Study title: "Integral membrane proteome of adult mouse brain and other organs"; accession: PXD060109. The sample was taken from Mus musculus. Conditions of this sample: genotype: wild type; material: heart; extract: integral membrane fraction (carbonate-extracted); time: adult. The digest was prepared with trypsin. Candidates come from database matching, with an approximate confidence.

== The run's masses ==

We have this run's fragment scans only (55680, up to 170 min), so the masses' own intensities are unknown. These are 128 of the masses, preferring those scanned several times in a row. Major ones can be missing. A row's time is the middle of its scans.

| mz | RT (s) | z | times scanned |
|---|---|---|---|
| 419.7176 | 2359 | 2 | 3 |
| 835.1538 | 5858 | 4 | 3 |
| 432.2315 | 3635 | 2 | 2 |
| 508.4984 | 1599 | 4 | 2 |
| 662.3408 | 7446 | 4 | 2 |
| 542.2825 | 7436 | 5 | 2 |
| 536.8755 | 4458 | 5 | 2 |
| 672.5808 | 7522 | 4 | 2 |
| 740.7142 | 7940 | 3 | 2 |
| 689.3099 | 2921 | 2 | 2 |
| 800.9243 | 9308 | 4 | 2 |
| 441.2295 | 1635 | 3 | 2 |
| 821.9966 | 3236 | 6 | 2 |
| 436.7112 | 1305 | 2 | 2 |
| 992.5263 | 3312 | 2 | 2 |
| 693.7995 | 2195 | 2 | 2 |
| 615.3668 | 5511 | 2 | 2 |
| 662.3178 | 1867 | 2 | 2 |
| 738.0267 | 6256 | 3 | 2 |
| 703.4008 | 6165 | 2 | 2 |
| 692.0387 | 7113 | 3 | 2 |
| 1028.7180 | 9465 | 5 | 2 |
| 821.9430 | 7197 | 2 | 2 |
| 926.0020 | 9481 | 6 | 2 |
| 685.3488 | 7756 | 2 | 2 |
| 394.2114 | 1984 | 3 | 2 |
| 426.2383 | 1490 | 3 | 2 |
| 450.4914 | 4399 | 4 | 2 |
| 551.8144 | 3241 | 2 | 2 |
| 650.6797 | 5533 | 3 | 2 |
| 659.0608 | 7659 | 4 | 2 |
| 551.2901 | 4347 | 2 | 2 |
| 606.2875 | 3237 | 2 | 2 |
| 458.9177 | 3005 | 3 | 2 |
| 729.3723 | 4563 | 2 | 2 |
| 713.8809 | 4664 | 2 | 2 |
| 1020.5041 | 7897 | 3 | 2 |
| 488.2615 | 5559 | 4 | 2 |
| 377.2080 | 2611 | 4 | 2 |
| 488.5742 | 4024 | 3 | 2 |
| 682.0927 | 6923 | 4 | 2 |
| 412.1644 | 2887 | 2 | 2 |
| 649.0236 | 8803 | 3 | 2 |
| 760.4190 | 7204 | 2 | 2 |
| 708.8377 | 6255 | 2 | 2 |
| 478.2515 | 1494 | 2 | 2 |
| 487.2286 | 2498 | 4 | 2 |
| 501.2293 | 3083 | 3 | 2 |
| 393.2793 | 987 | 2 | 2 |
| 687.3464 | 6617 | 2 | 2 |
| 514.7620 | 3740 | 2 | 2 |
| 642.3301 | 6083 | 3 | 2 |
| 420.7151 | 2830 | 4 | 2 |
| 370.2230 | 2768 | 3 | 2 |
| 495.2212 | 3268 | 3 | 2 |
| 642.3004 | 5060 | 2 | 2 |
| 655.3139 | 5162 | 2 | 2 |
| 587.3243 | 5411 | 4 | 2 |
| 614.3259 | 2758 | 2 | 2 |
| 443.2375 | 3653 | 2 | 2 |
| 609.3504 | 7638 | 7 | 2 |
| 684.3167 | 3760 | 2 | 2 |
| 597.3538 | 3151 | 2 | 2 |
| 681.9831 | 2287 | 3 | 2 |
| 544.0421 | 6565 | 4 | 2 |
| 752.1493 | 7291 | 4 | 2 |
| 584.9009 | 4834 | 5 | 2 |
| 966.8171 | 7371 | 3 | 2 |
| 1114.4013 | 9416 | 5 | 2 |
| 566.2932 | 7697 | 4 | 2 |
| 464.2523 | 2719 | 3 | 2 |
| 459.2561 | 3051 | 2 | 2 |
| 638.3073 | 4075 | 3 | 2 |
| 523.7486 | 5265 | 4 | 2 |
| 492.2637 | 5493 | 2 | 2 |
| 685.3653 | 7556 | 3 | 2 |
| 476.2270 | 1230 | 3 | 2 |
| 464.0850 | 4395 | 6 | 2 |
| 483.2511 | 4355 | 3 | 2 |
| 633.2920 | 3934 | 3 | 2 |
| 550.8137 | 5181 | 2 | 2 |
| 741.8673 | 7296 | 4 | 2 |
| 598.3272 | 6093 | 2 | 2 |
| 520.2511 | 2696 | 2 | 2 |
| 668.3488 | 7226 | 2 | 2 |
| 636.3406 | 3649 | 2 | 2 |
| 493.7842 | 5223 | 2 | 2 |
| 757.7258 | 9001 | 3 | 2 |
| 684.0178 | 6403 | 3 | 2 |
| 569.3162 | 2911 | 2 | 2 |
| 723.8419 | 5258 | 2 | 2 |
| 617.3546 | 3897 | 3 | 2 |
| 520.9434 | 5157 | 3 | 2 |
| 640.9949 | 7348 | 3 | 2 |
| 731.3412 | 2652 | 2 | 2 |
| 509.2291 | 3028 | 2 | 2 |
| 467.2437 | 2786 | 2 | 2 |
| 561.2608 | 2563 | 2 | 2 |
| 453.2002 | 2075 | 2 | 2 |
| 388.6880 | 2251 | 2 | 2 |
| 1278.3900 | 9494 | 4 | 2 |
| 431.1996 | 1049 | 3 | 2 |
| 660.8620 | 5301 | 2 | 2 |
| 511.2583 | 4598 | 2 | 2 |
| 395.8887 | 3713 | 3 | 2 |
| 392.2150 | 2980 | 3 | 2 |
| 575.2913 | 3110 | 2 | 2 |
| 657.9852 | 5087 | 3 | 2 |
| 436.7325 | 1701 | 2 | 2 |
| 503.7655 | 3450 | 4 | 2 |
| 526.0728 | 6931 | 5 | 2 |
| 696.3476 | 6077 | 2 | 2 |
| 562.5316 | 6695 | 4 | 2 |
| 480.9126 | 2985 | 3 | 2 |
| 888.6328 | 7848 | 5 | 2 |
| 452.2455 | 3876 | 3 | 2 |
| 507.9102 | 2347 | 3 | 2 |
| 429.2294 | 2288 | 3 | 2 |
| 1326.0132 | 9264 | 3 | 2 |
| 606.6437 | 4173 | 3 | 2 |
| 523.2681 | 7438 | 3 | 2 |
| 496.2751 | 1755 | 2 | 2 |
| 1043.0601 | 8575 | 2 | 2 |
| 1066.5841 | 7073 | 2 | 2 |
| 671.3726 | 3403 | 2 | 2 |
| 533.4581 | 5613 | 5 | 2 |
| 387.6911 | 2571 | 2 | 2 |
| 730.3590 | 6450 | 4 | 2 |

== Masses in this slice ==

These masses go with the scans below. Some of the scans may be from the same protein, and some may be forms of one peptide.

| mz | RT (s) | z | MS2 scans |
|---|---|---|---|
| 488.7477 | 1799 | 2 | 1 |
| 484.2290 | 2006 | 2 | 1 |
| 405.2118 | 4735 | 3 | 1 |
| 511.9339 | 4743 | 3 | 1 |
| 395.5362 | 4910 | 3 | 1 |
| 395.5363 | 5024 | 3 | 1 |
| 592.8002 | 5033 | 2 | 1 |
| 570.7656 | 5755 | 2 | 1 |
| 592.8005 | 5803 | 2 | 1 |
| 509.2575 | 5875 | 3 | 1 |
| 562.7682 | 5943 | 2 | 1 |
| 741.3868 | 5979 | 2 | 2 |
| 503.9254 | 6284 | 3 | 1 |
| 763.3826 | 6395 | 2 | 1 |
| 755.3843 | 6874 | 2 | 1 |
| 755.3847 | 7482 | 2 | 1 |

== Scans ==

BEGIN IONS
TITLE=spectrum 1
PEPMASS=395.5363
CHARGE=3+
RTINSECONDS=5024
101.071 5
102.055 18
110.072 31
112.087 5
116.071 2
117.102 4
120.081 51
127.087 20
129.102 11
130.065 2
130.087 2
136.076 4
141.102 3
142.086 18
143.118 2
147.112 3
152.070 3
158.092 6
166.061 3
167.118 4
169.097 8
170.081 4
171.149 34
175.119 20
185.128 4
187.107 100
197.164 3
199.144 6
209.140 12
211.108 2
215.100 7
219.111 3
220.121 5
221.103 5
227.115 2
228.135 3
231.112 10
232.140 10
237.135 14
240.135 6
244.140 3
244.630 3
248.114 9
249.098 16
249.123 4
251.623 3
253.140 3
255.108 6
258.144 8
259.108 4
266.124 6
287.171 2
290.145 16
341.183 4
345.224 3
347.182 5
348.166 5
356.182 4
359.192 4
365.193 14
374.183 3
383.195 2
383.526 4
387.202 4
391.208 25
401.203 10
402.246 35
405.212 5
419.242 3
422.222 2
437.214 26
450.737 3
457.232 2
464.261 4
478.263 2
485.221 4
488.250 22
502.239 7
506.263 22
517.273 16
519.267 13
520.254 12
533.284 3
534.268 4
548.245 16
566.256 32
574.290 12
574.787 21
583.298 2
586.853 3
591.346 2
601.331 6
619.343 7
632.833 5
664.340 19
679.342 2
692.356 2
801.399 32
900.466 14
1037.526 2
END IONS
Proposed peptides: {"KEFTLEFS(fo)R": "90%"}
Annotated peaks: 102.06 imm. E; 112.09 imm. R-NH3; 120.08 imm. F; 158.09 y1-NH3; 175.12 y1; 219.11 y3++; 240.14 b2-H2O; 244.63 b4-H2O++; 258.14 b2; 290.15 y2; 387.20 b3-H2O; 405.21 b3; 437.21 y3; 478.26 a4; 488.25 b4-H2O; 506.26 b4; 548.25 y4-H2O; 566.26 y4; 591.35 a5; 601.33 b5-H2O; 619.34 b5; 679.34 y5

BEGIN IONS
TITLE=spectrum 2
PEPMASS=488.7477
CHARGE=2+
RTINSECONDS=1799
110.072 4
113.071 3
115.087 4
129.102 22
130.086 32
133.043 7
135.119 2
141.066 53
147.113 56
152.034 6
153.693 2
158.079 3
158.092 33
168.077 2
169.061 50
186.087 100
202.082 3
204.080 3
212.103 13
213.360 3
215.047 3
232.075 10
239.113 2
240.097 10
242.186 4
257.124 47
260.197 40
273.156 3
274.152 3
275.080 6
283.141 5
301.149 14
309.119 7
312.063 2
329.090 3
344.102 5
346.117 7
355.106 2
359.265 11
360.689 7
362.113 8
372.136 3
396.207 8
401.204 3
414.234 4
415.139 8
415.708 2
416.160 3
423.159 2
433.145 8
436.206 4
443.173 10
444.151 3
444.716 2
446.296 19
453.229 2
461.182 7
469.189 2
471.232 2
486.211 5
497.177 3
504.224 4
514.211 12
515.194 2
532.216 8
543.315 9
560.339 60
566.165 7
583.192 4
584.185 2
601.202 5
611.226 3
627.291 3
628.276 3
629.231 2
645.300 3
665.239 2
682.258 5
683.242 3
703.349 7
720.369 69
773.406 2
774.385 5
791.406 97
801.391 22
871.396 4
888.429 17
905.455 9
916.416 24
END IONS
Proposed peptides: {"ANAC(cam)NSVIK": "99%"}
Annotated peaks: 129.10 y1-H2O; 130.09 y1-NH3; 133.04 imm. C(cam); 147.11 y1; 158.09 a2; 168.08 b2-H2O; 169.06 b2-NH3; 186.09 b2; 202.08 int(NS); 204.08 int(AC(cam)-CO); 232.08 int(AC(cam)); 239.11 b3-H2O; 240.10 b3-NH3; 242.19 y2-H2O; 257.12 b3; 260.20 y2; 275.08 int(C(cam)N); 283.14 int(NSV-H2O); 301.15 int(NSV); 344.10 int(C(cam)NS-H2O); 346.12 int(NAC(cam)); 359.27 y3; 360.69 y6++; 362.11 int(C(cam)NS); 396.21 y7++; 414.23 int(NSVI); 444.72 y8-NH3++; 446.30 y4; 453.23 y8++; 461.18 int(C(cam)NSV); 543.32 y5-NH3; 560.34 y5; 601.20 b6-NH3; 703.35 y6-NH3; 720.37 y6; 774.39 y7-NH3; 791.41 y7; 888.43 y8-NH3; 905.46 y8

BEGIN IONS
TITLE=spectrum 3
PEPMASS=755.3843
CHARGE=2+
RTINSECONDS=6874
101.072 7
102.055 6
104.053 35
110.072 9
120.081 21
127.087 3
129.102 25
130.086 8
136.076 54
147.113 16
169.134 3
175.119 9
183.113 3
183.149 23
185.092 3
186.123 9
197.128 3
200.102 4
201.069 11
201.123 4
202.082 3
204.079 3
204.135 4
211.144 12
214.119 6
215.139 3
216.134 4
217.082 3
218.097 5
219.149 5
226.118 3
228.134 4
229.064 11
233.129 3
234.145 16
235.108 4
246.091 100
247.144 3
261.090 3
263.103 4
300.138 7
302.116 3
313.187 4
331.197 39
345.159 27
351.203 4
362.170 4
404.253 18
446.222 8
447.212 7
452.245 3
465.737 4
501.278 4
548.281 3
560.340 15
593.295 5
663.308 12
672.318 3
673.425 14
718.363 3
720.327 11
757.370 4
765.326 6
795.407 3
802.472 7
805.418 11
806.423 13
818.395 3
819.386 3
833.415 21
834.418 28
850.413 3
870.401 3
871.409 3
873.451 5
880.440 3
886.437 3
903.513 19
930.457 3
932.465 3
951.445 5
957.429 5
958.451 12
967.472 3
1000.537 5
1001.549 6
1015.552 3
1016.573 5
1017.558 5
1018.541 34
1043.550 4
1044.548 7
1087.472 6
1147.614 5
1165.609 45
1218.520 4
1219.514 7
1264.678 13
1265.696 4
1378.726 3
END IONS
Proposed peptides: {"MNVFDTELK(fo)GLSK": "90%"}
Annotated peaks: 102.06 imm. E; 104.05 imm. M; 120.08 imm. F; 129.10 y1-H2O; 130.09 y1-NH3; 147.11 y1; 183.11 int(LS-H2O); 186.12 int(NV-CO); 201.12 int(LS); 214.12 int(NV); 216.13 y2-H2O; 217.08 int(DT); 218.10 a2; 219.15 int(VF-CO); 229.06 b2-NH3; 234.15 y2; 235.11 int(FD-CO); 246.09 b2; 247.14 int(VF); 263.10 int(FD); 345.16 b3; 362.17 int(VFD); 404.25 y4; 560.34 y5; 673.43 y6; 802.47 y7; 903.51 y8; 1000.54 y9-H2O; 1018.54 y9; 1165.61 y10; 1264.68 y11; 1378.73 y12

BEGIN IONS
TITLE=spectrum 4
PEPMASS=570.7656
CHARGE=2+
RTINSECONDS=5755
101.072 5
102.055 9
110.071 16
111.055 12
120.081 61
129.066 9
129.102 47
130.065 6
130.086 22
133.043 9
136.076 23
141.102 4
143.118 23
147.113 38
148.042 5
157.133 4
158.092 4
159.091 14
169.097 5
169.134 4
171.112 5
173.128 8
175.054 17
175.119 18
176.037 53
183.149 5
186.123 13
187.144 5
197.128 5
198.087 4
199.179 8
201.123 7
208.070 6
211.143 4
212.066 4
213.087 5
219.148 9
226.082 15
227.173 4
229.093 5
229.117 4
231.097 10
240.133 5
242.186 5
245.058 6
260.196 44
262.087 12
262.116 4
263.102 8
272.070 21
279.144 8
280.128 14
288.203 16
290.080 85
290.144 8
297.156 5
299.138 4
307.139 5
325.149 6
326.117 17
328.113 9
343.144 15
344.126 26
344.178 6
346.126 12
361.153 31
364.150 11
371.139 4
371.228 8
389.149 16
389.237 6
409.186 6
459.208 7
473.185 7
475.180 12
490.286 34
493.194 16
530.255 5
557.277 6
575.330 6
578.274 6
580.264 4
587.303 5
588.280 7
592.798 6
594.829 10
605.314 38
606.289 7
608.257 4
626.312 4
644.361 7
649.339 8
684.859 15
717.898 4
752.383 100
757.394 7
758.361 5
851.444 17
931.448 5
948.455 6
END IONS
Proposed peptides: {"(fo)-M(ox)NVFDTELK": "90%"}
Annotated peaks: 102.06 imm. E; 120.08 imm. F; 129.10 y1-H2O; 130.09 y1-NH3; 147.11 y1; 148.04 a1; 176.04 b1; 213.09 int(TE-H2O); 226.08 b2-CH4SO; 231.10 int(TE); 242.19 y2-H2O; 260.20 y2; 262.09 a2; 263.10 int(FD); 272.07 b2-H2O; 290.08 b2; 325.15 b3-CH4SO; 328.11 int(DTE-H2O); 344.18 int(TEL); 346.13 int(DTE); 361.15 a3; 364.15 int(FDT); 371.14 b3-H2O; 371.23 y3-H2O; 389.15 b3; 389.24 y3; 459.21 int(DTEL); 490.29 y4; 493.19 int(FDTE); 587.30 y5-H2O; 605.31 y5; 752.38 y6; 851.44 y7

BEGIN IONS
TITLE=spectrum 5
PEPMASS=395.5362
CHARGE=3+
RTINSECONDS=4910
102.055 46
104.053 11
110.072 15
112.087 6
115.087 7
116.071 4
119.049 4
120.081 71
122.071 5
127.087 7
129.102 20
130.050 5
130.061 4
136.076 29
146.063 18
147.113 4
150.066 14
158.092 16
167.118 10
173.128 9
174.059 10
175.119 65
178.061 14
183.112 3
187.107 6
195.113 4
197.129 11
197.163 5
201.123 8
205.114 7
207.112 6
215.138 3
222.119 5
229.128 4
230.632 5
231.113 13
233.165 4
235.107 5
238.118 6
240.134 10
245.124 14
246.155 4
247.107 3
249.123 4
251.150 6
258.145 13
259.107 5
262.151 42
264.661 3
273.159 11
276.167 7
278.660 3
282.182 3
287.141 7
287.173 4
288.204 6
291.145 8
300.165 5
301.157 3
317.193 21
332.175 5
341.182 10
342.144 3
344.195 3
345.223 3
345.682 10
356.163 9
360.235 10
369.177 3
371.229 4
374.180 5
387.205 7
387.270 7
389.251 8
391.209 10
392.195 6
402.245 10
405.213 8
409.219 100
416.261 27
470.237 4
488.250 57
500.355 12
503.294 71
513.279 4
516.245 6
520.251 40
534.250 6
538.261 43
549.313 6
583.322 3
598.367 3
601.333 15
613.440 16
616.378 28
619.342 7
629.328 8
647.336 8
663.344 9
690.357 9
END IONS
Same precursor as scan 1, but 2 min earlier. A modification may sit on another residue here, which would move the fragments between the two sites. Shared peaks include that scan's b2, b3 and y1.
Proposed peptides: {"KEFT(fo)LEFSR": "90%"}
Annotated peaks: 102.06 imm. E; 112.09 imm. R-NH3; 120.08 imm. F; 158.09 y1-NH3; 175.12 y1; 205.11 y3++; 240.13 b2-H2O; 245.12 y2-NH3; 258.15 b2; 262.15 y2; 387.21 b3-H2O; 391.21 y3-H2O; 392.20 y3-NH3; 405.21 b3; 409.22 y3; 516.25 b4-H2O; 520.25 y4-H2O; 534.25 b4; 538.26 y4; 619.34 a5; 629.33 b5-H2O; 647.34 b5

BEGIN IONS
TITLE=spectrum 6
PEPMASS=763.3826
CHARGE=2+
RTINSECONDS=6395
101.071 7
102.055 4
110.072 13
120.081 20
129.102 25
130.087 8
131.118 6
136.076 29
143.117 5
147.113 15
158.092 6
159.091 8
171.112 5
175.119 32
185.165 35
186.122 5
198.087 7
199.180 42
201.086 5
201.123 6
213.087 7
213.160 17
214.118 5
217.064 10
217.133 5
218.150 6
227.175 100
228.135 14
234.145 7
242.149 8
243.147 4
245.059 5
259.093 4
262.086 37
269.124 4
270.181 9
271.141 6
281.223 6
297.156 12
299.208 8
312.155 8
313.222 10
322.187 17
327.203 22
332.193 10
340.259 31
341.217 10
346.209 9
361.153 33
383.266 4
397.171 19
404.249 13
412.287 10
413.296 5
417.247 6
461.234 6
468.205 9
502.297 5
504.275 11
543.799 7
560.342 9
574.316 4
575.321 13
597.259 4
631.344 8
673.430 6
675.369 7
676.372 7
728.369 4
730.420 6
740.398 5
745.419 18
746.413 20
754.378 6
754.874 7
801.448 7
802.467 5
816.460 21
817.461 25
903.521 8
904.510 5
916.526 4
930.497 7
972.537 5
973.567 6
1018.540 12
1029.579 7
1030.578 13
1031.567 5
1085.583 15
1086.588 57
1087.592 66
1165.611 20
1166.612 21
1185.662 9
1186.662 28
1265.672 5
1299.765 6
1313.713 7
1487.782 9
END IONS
Compared with scan 3, the neutral mass is about 16.00 Da heavier. Recurring here: scan 3's y2, y4, y5, y6, y7, y8, y9 and y10. Moved by the same mass: that scan's b2 to 262.09, b3 to 361.15.
Proposed peptides: {"M(ox)NVFDTELK(fo)GLSK": "90%"}
Annotated peaks: 102.06 imm. E; 120.08 imm. F; 129.10 y1-H2O; 130.09 y1-NH3; 147.11 y1; 198.09 b2-CH4SO; 234.15 y2; 245.06 b2-NH3; 262.09 b2; 297.16 b3-CH4SO; 361.15 b3; 404.25 y4; 560.34 y5; 673.43 y6; 754.38 p-H2O++; 754.87 p-NH3++; 802.47 y7; 903.52 y8; 1018.54 y9; 1165.61 y10; 1166.61 y10 iso1

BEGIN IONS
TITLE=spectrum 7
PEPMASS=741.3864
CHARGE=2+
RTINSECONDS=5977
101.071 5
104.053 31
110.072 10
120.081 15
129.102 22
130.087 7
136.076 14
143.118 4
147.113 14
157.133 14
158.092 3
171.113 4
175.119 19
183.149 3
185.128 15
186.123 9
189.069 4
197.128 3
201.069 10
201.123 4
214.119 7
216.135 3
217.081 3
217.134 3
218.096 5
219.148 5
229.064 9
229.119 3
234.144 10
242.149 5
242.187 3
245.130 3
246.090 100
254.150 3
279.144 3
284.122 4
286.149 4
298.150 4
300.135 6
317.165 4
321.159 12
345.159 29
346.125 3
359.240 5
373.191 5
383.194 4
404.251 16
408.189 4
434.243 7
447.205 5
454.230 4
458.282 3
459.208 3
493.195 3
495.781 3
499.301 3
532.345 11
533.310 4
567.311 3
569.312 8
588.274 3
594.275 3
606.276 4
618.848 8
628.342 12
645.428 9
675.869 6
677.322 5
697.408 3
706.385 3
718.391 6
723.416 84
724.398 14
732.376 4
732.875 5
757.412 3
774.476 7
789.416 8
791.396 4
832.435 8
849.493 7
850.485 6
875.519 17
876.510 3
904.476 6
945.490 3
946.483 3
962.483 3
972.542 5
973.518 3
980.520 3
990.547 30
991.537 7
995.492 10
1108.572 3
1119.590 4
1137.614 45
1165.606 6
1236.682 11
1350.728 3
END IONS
Against scan 3, the neutral mass is about 28.00 Da lighter. The peaks in common include scan 3's b2, b3, y1, y2 and y4. Shifted by that mass: scan 3's y5 to 532.35, y6 to 645.43, y7 to 774.48, y8 to 875.52, y9 to 990.55.
Proposed peptides: {"MNVFDTELKGLSK": "99%"}
Annotated peaks: 104.05 imm. M; 120.08 imm. F; 129.10 y1-H2O; 130.09 y1-NH3; 143.12 int(GL-CO); 147.11 y1; 171.11 int(GL); 186.12 int(KG); 201.12 int(LS); 214.12 int(NV); 216.14 y2-H2O; 217.08 int(DT); 218.10 a2; 229.06 b2-NH3; 234.14 y2; 242.19 int(LK); 246.09 b2; 317.17 a3; 345.16 b3; 346.13 int(DTE); 404.25 y4; 459.21 int(DTEL); 493.20 int(FDTE); 495.78 y9++; 532.35 y5; 569.31 y10++; 618.85 y11++; 645.43 y6; 675.87 y12++; 732.38 p-H2O++; 732.88 p-NH3++; 774.48 y7; 875.52 y8; 972.54 y9-H2O; 973.52 y9-NH3; 990.55 y9; 1137.61 y10; 1236.68 y11; 1350.73 y12

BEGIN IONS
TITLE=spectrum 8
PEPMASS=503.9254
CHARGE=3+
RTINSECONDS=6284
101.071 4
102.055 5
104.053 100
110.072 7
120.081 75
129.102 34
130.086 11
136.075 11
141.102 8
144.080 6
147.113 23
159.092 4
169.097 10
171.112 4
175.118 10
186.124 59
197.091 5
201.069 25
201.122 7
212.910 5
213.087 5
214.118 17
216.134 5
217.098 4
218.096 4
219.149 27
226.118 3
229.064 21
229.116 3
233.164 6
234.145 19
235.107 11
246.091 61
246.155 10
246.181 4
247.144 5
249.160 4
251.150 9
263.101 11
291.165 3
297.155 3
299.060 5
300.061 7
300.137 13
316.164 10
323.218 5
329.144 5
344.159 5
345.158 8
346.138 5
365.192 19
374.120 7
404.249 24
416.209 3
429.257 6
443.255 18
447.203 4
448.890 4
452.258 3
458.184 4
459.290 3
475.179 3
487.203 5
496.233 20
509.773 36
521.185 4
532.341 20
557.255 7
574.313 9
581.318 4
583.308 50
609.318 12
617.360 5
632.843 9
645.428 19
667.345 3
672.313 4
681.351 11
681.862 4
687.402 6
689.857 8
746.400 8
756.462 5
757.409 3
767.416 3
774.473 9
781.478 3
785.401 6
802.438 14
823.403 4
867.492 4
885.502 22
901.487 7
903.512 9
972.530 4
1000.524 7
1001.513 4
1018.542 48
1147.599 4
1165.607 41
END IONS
Same neutral mass as scan 3, at another charge, but 10 min earlier. A modification may sit on another residue here, which would move the fragments between the two sites. Recurring here: scan 3's b2, b3, y1, y2, y4, y8, y9 and y10.
Proposed peptides: {"MNVFDT(fo)ELKGLSK": "90%"}
Annotated peaks: 102.06 imm. E; 104.05 imm. M; 120.08 imm. F; 129.10 y1-H2O; 130.09 y1-NH3; 147.11 y1; 171.11 int(GL); 186.12 int(KG); 201.12 int(LS); 214.12 int(NV); 216.13 y2-H2O; 218.10 a2; 219.15 int(VF-CO); 229.06 b2-NH3; 234.15 y2; 235.11 int(FD-CO); 246.09 b2; 247.14 int(VF); 263.10 int(FD); 323.22 y6++; 345.16 b3; 374.12 int(DT(fo)E); 404.25 y4; 443.26 y8-H2O++; 452.26 y8++; 487.20 int(DT(fo)EL); 509.77 y9++; 521.19 int(FDT(fo)E); 532.34 y5; 583.31 y10++; 632.84 y11++; 645.43 y6; 681.35 y12-NH3++; 689.86 y12++; 756.46 y7-H2O; 774.47 y7; 885.50 y8-H2O; 903.51 y8; 1000.52 y9-H2O; 1001.51 y9-NH3; 1018.54 y9; 1147.60 y10-H2O; 1165.61 y10

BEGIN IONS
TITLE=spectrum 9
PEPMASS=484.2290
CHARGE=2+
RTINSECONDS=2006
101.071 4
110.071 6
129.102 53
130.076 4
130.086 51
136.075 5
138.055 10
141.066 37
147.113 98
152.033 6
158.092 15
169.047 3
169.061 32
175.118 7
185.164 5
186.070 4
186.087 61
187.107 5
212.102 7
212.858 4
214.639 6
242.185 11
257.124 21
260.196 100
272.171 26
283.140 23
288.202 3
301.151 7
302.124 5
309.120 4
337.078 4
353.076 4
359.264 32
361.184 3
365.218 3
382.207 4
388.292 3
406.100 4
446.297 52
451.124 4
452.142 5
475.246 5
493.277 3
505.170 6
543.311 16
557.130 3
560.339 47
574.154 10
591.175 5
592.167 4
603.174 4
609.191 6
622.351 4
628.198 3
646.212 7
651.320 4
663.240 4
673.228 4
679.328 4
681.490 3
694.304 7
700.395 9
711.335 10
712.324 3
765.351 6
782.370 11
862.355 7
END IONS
Relative to scan 2, this peptide measures about 9.04 Da lighter. Recurring here: that scan's b2, b3, y1, y2, y3, y4 and y5. Moved by the same mass: scan 2's y6 to 711.34, y7 to 782.37.
Proposed peptides: {"ANAC(triox)NSVIK": "90%"}
Annotated peaks: 129.10 y1-H2O; 130.09 y1-NH3; 147.11 y1; 158.09 a2; 169.06 b2-NH3; 186.09 b2; 187.11 int(SV); 242.19 y2-H2O; 257.12 b3; 260.20 y2; 283.14 int(NSV-H2O); 301.15 int(NSV); 337.08 int(NAC(triox)); 353.08 int(C(triox)NS); 359.26 y3; 446.30 y4; 451.12 int(NAC(triox)N); 452.14 int(C(triox)NSV); 543.31 y5-NH3; 560.34 y5; 592.17 b6-NH3; 609.19 b6; 694.30 y6-NH3; 711.34 y6; 765.35 y7-NH3; 782.37 y7

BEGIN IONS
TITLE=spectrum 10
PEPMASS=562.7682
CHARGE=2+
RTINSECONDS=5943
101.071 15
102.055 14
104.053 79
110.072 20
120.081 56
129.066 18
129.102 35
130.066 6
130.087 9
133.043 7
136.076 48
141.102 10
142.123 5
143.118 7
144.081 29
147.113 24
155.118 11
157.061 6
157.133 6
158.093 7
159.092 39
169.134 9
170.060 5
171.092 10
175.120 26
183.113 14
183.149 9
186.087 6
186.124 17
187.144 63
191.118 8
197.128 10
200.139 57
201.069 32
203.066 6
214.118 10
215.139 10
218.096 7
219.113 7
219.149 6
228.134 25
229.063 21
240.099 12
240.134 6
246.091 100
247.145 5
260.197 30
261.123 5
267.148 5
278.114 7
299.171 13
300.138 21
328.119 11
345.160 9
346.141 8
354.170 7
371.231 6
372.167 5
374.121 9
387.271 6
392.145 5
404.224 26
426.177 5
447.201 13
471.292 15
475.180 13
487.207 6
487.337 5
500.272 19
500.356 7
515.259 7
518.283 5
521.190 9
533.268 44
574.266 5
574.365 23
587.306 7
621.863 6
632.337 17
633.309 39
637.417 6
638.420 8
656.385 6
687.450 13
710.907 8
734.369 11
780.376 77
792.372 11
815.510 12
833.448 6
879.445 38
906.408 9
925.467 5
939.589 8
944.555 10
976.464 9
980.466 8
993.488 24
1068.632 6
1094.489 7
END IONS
Relative to scan 3, this peptide measures about 385.23 Da lighter. Shared peaks include that scan's b2, b3 and y1. Shifted by that mass: scan 3's y8 to 518.28 (y4 here), y9 to 633.31 (y5 here), y10 to 780.38 (y6 here), y11 to 879.45 (y7 here), y12 to 993.49 (y8 here).
Proposed peptides: {"MNVFDT(fo)ELK": "90%"}
Annotated peaks: 102.06 imm. E; 104.05 imm. M; 120.08 imm. F; 129.10 y1-H2O; 130.09 y1-NH3; 147.11 y1; 218.10 a2; 229.06 b2-NH3; 246.09 b2; 260.20 y2; 345.16 b3; 371.23 y3-H2O; 374.12 int(DT(fo)E); 392.15 int(FDT(fo)); 487.21 int(DT(fo)EL); 500.27 y4-H2O; 518.28 y4; 521.19 int(FDT(fo)E); 633.31 y5; 780.38 y6; 879.45 y7; 976.46 y8-NH3; 993.49 y8

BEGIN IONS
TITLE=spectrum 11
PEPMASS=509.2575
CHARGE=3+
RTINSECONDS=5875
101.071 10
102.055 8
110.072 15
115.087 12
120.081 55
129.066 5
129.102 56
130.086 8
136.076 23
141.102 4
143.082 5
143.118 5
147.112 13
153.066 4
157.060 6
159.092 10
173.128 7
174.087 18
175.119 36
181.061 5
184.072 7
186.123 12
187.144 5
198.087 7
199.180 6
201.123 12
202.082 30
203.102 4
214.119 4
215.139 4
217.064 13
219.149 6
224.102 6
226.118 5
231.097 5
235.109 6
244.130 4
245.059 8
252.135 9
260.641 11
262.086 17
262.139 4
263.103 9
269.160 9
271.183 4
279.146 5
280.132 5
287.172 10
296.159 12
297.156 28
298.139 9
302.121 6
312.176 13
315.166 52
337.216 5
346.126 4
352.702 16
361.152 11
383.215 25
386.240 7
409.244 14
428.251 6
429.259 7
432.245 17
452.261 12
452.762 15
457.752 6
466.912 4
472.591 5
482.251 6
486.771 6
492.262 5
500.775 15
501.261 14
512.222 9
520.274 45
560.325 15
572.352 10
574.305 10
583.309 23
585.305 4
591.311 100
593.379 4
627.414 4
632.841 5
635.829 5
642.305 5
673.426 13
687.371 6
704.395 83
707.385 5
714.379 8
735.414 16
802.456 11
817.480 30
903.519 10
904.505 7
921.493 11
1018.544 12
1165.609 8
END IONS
Same neutral mass as scan 6, at another charge, but 9 min earlier. A modification may sit on another residue here, which would move the fragments between the two sites. Recurring here: that scan's b2, b3, y1, y6, y7, y8, y9 and y10.
Proposed peptides: {"M(ox)NVFDTELKGLS(fo)K": "90%"}
Annotated peaks: 102.06 imm. E; 120.08 imm. F; 129.10 y1-H2O; 130.09 y1-NH3; 147.11 y1; 198.09 b2-CH4SO; 244.13 y2-H2O; 245.06 b2-NH3; 262.09 b2; 262.14 y2; 297.16 b3-CH4SO; 337.22 y6++; 346.13 int(DTE); 361.15 b3; 428.25 int(ELKG); 432.25 y4; 452.26 y8++; 500.78 y9-H2O++; 501.26 y9-NH3++; 574.31 y10-H2O++; 583.31 y10++; 632.84 y11++; 673.43 y6; 802.46 y7; 903.52 y8; 1018.54 y9; 1165.61 y10

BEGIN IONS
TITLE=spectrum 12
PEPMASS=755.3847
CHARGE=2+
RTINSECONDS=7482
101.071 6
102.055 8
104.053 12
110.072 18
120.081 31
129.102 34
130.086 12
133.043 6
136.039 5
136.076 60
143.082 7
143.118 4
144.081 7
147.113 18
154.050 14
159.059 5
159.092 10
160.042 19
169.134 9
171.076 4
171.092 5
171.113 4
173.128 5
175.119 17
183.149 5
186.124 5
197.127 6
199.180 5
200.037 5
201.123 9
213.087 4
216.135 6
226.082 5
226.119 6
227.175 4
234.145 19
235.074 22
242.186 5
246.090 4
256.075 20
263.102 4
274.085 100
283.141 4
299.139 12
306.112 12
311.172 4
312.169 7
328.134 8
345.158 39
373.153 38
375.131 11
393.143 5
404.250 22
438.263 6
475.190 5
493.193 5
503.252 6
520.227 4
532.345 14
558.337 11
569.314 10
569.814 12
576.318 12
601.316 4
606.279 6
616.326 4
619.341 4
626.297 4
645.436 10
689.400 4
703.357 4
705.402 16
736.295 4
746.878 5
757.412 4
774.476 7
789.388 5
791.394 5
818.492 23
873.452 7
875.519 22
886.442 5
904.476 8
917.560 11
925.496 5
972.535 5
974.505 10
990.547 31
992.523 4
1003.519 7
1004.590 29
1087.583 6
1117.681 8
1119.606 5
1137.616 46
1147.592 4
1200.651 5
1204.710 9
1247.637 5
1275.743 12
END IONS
The same neutral mass as scan 8, at another charge, but 20 min later. A modification may sit on another residue here, which would move the fragments between the two sites. Recurring here: that scan's y1, y2, y4, y5, y6 and y7.
Proposed peptides: {"(fo)-MNVFDTELKGLSK": "90%"}
Annotated peaks: 102.06 imm. E; 104.05 imm. M; 120.08 imm. F; 129.10 y1-H2O; 130.09 y1-NH3; 143.12 int(GL-CO); 147.11 y1; 160.04 b1; 171.11 int(GL); 173.13 int(LS-CO); 186.12 int(KG); 201.12 int(LS); 216.14 y2-H2O; 234.15 y2; 242.19 int(LK); 246.09 a2; 256.08 b2-H2O; 263.10 int(FD); 274.09 b2; 345.16 a3; 373.15 b3; 404.25 y4; 438.26 y8++; 493.19 int(FDTE); 520.23 b4; 532.35 y5; 569.31 y10++; 569.81 y10++ iso1; 645.44 y6; 736.30 b6; 746.88 p-NH3++; 774.48 y7; 875.52 y8; 972.54 y9-H2O; 990.55 y9; 1119.61 y10-H2O; 1137.62 y10

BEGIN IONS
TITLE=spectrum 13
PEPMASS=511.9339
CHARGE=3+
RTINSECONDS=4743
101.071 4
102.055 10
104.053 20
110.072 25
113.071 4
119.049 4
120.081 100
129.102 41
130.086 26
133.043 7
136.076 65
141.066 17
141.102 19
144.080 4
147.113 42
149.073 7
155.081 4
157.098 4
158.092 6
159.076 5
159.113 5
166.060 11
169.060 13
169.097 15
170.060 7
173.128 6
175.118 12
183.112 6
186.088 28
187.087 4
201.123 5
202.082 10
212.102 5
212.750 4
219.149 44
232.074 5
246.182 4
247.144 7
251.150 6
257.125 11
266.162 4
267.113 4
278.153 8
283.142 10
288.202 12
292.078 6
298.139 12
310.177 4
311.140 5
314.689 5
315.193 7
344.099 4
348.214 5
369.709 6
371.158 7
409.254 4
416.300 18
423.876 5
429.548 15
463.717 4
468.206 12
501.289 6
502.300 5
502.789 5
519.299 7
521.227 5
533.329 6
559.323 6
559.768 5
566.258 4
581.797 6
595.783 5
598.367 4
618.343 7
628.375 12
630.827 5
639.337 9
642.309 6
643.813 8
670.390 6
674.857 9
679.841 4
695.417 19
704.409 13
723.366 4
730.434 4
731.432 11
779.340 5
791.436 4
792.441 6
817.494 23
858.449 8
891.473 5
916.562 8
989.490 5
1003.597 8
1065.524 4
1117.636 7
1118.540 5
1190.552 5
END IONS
Compared with scan 2, this peptide measures about 557.30 Da heavier. Shared peaks include that scan's b2, b3 and y1. Shifted by that mass, divided by the ion's charge: that scan's y2 to 817.49 (y6 here), y3 to 916.56 (y7 here), y4 to 1003.60 (y8 here), y5 to 1117.64 (y9 here), y6++ to 639.34 (y10++ here).
Proposed peptides: {"ANAC(cam)NSVIK(cam)QLMK": "90%"}
Annotated peaks: 101.07 imm. Q; 104.05 imm. M; 129.10 y1-H2O; 130.09 y1-NH3; 133.04 imm. C(cam); 147.11 y1; 158.09 a2; 169.06 b2-NH3; 186.09 b2; 257.13 b3; 278.15 y2; 409.25 y6++; 501.29 y4-H2O; 502.30 y8++; 519.30 y4; 559.32 y9++; 630.83 y10-NH3++; 639.34 y10++; 674.86 y11++; 704.41 y5; 723.37 y12-NH3++; 817.49 y6; 916.56 y7; 1003.60 y8; 1117.64 y9

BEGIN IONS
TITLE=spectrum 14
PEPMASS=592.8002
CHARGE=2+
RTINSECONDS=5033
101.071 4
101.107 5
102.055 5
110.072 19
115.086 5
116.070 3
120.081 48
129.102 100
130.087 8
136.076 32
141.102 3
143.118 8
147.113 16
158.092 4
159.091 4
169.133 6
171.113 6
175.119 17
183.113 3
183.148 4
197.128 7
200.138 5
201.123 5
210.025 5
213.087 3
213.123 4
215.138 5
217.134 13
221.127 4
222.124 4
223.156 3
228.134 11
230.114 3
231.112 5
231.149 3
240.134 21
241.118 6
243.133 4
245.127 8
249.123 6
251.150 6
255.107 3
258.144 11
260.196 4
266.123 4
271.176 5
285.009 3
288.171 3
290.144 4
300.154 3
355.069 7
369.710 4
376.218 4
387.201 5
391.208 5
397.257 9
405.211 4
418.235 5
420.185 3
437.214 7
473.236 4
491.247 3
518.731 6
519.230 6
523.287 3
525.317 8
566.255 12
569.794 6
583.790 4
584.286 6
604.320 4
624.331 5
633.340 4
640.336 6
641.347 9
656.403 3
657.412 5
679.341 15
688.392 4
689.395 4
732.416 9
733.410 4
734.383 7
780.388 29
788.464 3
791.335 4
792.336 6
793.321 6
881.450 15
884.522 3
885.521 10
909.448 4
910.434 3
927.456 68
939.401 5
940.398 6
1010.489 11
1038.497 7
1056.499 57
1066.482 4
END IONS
The same neutral mass as scan 5, in a different charge state, but 2 min later. A modification may sit on another residue here, which would move the fragments between the two sites. The peaks in common include scan 5's b2, b3 and y1.
Proposed peptides: {"KEFTLEFS(fo)R": "90%"}
Annotated peaks: 101.11 a1; 102.06 imm. E; 120.08 imm. F; 158.09 y1-NH3; 175.12 y1; 240.13 b2-H2O; 241.12 b2-NH3; 258.14 b2; 290.14 y2; 387.20 b3-H2O; 405.21 b3; 420.19 y3-NH3; 437.21 y3; 491.25 int(EFTL); 566.26 y4; 583.79 p-H2O++; 584.29 p-NH3++; 679.34 y5; 780.39 y6; 909.45 y7-H2O; 910.43 y7-NH3; 927.46 y7; 1010.49 b8; 1038.50 y8-H2O; 1056.50 y8

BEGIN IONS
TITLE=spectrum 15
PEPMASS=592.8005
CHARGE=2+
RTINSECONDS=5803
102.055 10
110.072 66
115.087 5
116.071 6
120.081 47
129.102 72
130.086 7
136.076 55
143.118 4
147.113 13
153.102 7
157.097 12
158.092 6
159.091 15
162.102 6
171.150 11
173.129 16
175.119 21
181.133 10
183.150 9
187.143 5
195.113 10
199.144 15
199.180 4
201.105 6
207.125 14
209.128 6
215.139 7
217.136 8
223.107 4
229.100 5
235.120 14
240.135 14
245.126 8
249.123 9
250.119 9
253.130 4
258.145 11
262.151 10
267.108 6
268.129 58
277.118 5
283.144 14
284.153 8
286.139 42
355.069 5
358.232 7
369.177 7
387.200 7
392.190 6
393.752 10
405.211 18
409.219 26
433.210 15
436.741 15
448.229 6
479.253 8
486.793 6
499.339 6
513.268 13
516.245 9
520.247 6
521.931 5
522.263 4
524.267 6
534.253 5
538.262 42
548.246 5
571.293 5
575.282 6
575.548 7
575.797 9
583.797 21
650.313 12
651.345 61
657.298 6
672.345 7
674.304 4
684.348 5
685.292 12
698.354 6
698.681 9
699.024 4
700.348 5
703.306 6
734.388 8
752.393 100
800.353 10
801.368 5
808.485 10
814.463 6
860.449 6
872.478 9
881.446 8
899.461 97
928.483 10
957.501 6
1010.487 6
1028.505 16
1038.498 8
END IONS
The same neutral mass as scan 5, in a different charge state, but 15 min later. A modification may sit on another residue here, which would move the fragments between the two sites. Recurring here: scan 5's b4, y1, y2, y3 and y4.
Proposed peptides: {"(fo)-KEFTLEFSR": "65%", "K(fo)EFTLEFSR": "20%"}
Same sequence; the site is what is uncertain.
Annotated peaks, assuming the first: 102.06 imm. E; 120.08 imm. F; 129.10 a1; 157.10 b1; 158.09 y1-NH3; 175.12 y1; 187.14 int(TL-CO); 215.14 int(TL); 245.13 y2-NH3; 249.12 int(FT); 258.15 a2; 262.15 y2; 268.13 b2-H2O; 277.12 int(EF); 286.14 b2; 392.19 y3-NH3; 405.21 a3; 409.22 y3; 433.21 b3; 516.25 b4-H2O; 520.25 y4-H2O; 534.25 b4; 538.26 y4; 583.80 p-H2O++; 651.35 y5; 734.39 y6-H2O; 752.39 y6; 881.45 y7-H2O; 899.46 y7; 1010.49 b8; 1028.51 y8

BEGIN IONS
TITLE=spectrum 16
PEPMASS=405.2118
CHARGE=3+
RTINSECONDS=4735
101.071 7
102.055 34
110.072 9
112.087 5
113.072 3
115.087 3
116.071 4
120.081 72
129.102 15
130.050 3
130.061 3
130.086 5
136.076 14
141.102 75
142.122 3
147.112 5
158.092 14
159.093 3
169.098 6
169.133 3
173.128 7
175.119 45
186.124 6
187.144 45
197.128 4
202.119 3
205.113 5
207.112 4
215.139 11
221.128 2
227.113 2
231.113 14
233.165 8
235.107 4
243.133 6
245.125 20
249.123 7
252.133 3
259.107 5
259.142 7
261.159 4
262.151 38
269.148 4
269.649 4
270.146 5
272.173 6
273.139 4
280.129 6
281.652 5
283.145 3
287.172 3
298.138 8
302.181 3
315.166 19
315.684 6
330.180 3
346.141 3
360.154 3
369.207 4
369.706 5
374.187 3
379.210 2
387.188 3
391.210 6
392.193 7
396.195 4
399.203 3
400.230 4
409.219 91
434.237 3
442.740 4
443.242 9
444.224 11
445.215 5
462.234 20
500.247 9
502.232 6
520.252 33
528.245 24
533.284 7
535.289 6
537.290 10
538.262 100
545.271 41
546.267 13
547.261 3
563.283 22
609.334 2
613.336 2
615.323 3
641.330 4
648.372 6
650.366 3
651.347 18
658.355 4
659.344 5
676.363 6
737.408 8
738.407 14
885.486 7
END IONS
Compared with scan 5, the neutral mass is about 29.03 Da heavier. Recurring here: scan 5's y1, y2, y3, y3++ and y4. Shifted by that mass: scan 5's b4 to 563.28, b5 to 676.36.
Proposed peptides: {"(cam)-KEFTLEFSR": "55%", "K(cam)EFTLEFSR": "35%"}
Same sequence; the site is what is uncertain.
Annotated peaks, assuming the first: 102.06 imm. E; 112.09 imm. R-NH3; 120.08 imm. F; 158.09 y1-NH3; 175.12 y1; 186.12 b1; 187.14 int(TL-CO); 197.13 int(TL-H2O); 205.11 y3++; 207.11 int(FS-CO); 215.14 int(TL); 221.13 int(FT-CO); 231.11 int(FT-H2O); 235.11 int(FS); 243.13 int(LE); 245.13 y2-NH3; 249.12 int(FT); 262.15 y2; 273.14 b4-H2O++; 287.17 a2; 298.14 b2-NH3; 315.17 b2; 391.21 y3-H2O; 392.19 y3-NH3; 399.20 p-H2O+++; 409.22 y3; 434.24 a3; 444.22 b3-H2O; 462.23 b3; 520.25 y4-H2O; 535.29 a4; 538.26 y4; 545.27 b4-H2O; 563.28 b4; 648.37 a5; 651.35 y5; 658.36 b5-H2O; 659.34 b5-NH3; 676.36 b5

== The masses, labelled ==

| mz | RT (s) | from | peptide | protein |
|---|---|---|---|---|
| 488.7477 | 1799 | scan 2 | ANAC(cam)NSVIK | Atp2a2 |
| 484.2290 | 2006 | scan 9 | ANAC(triox)NSVIK | Atp2a2 |
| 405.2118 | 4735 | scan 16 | (cam)-KEFTLEFSR (site uncertain) | Atp2a2 (or a close relative) |
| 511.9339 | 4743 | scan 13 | ANAC(cam)NSVIK(cam)QLMK | Atp2a2 |
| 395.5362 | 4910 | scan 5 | KEFT(fo)LEFSR | Atp2a2 (or a close relative) |
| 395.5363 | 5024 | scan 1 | KEFTLEFS(fo)R | Atp2a2 (or a close relative) |
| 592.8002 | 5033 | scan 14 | KEFTLEFS(fo)R | Atp2a2 (or a close relative) |
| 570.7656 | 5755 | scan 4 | (fo)-M(ox)NVFDTELK | Atp2a2 |
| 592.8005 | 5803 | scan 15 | (fo)-KEFTLEFSR (site uncertain) | Atp2a2 (or a close relative) |
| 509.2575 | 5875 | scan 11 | M(ox)NVFDTELKGLS(fo)K | Atp2a2 |
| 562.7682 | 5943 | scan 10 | MNVFDT(fo)ELK | Atp2a2 |
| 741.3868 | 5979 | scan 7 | MNVFDTELKGLSK | Atp2a2 |
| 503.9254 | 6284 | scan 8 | MNVFDT(fo)ELKGLSK | Atp2a2 |
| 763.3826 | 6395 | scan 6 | M(ox)NVFDTELK(fo)GLSK | Atp2a2 |
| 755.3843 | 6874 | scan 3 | MNVFDTELK(fo)GLSK | Atp2a2 |
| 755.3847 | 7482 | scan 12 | (fo)-MNVFDTELKGLSK | Atp2a2 |

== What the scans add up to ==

- Scans 1, 2, 3, 4, 5, 6, 7, 8, 9, 10, 11, 12, 13, 14, 15 and 16: 5 peptides of Sarcoplasmic/endoplasmic reticulum calcium ATPase 2 (Atp2a2, O55143). These scans cover residues 452-464 and 468-489 of its 1044 residues. 1 of the peptides could also come from a close relative.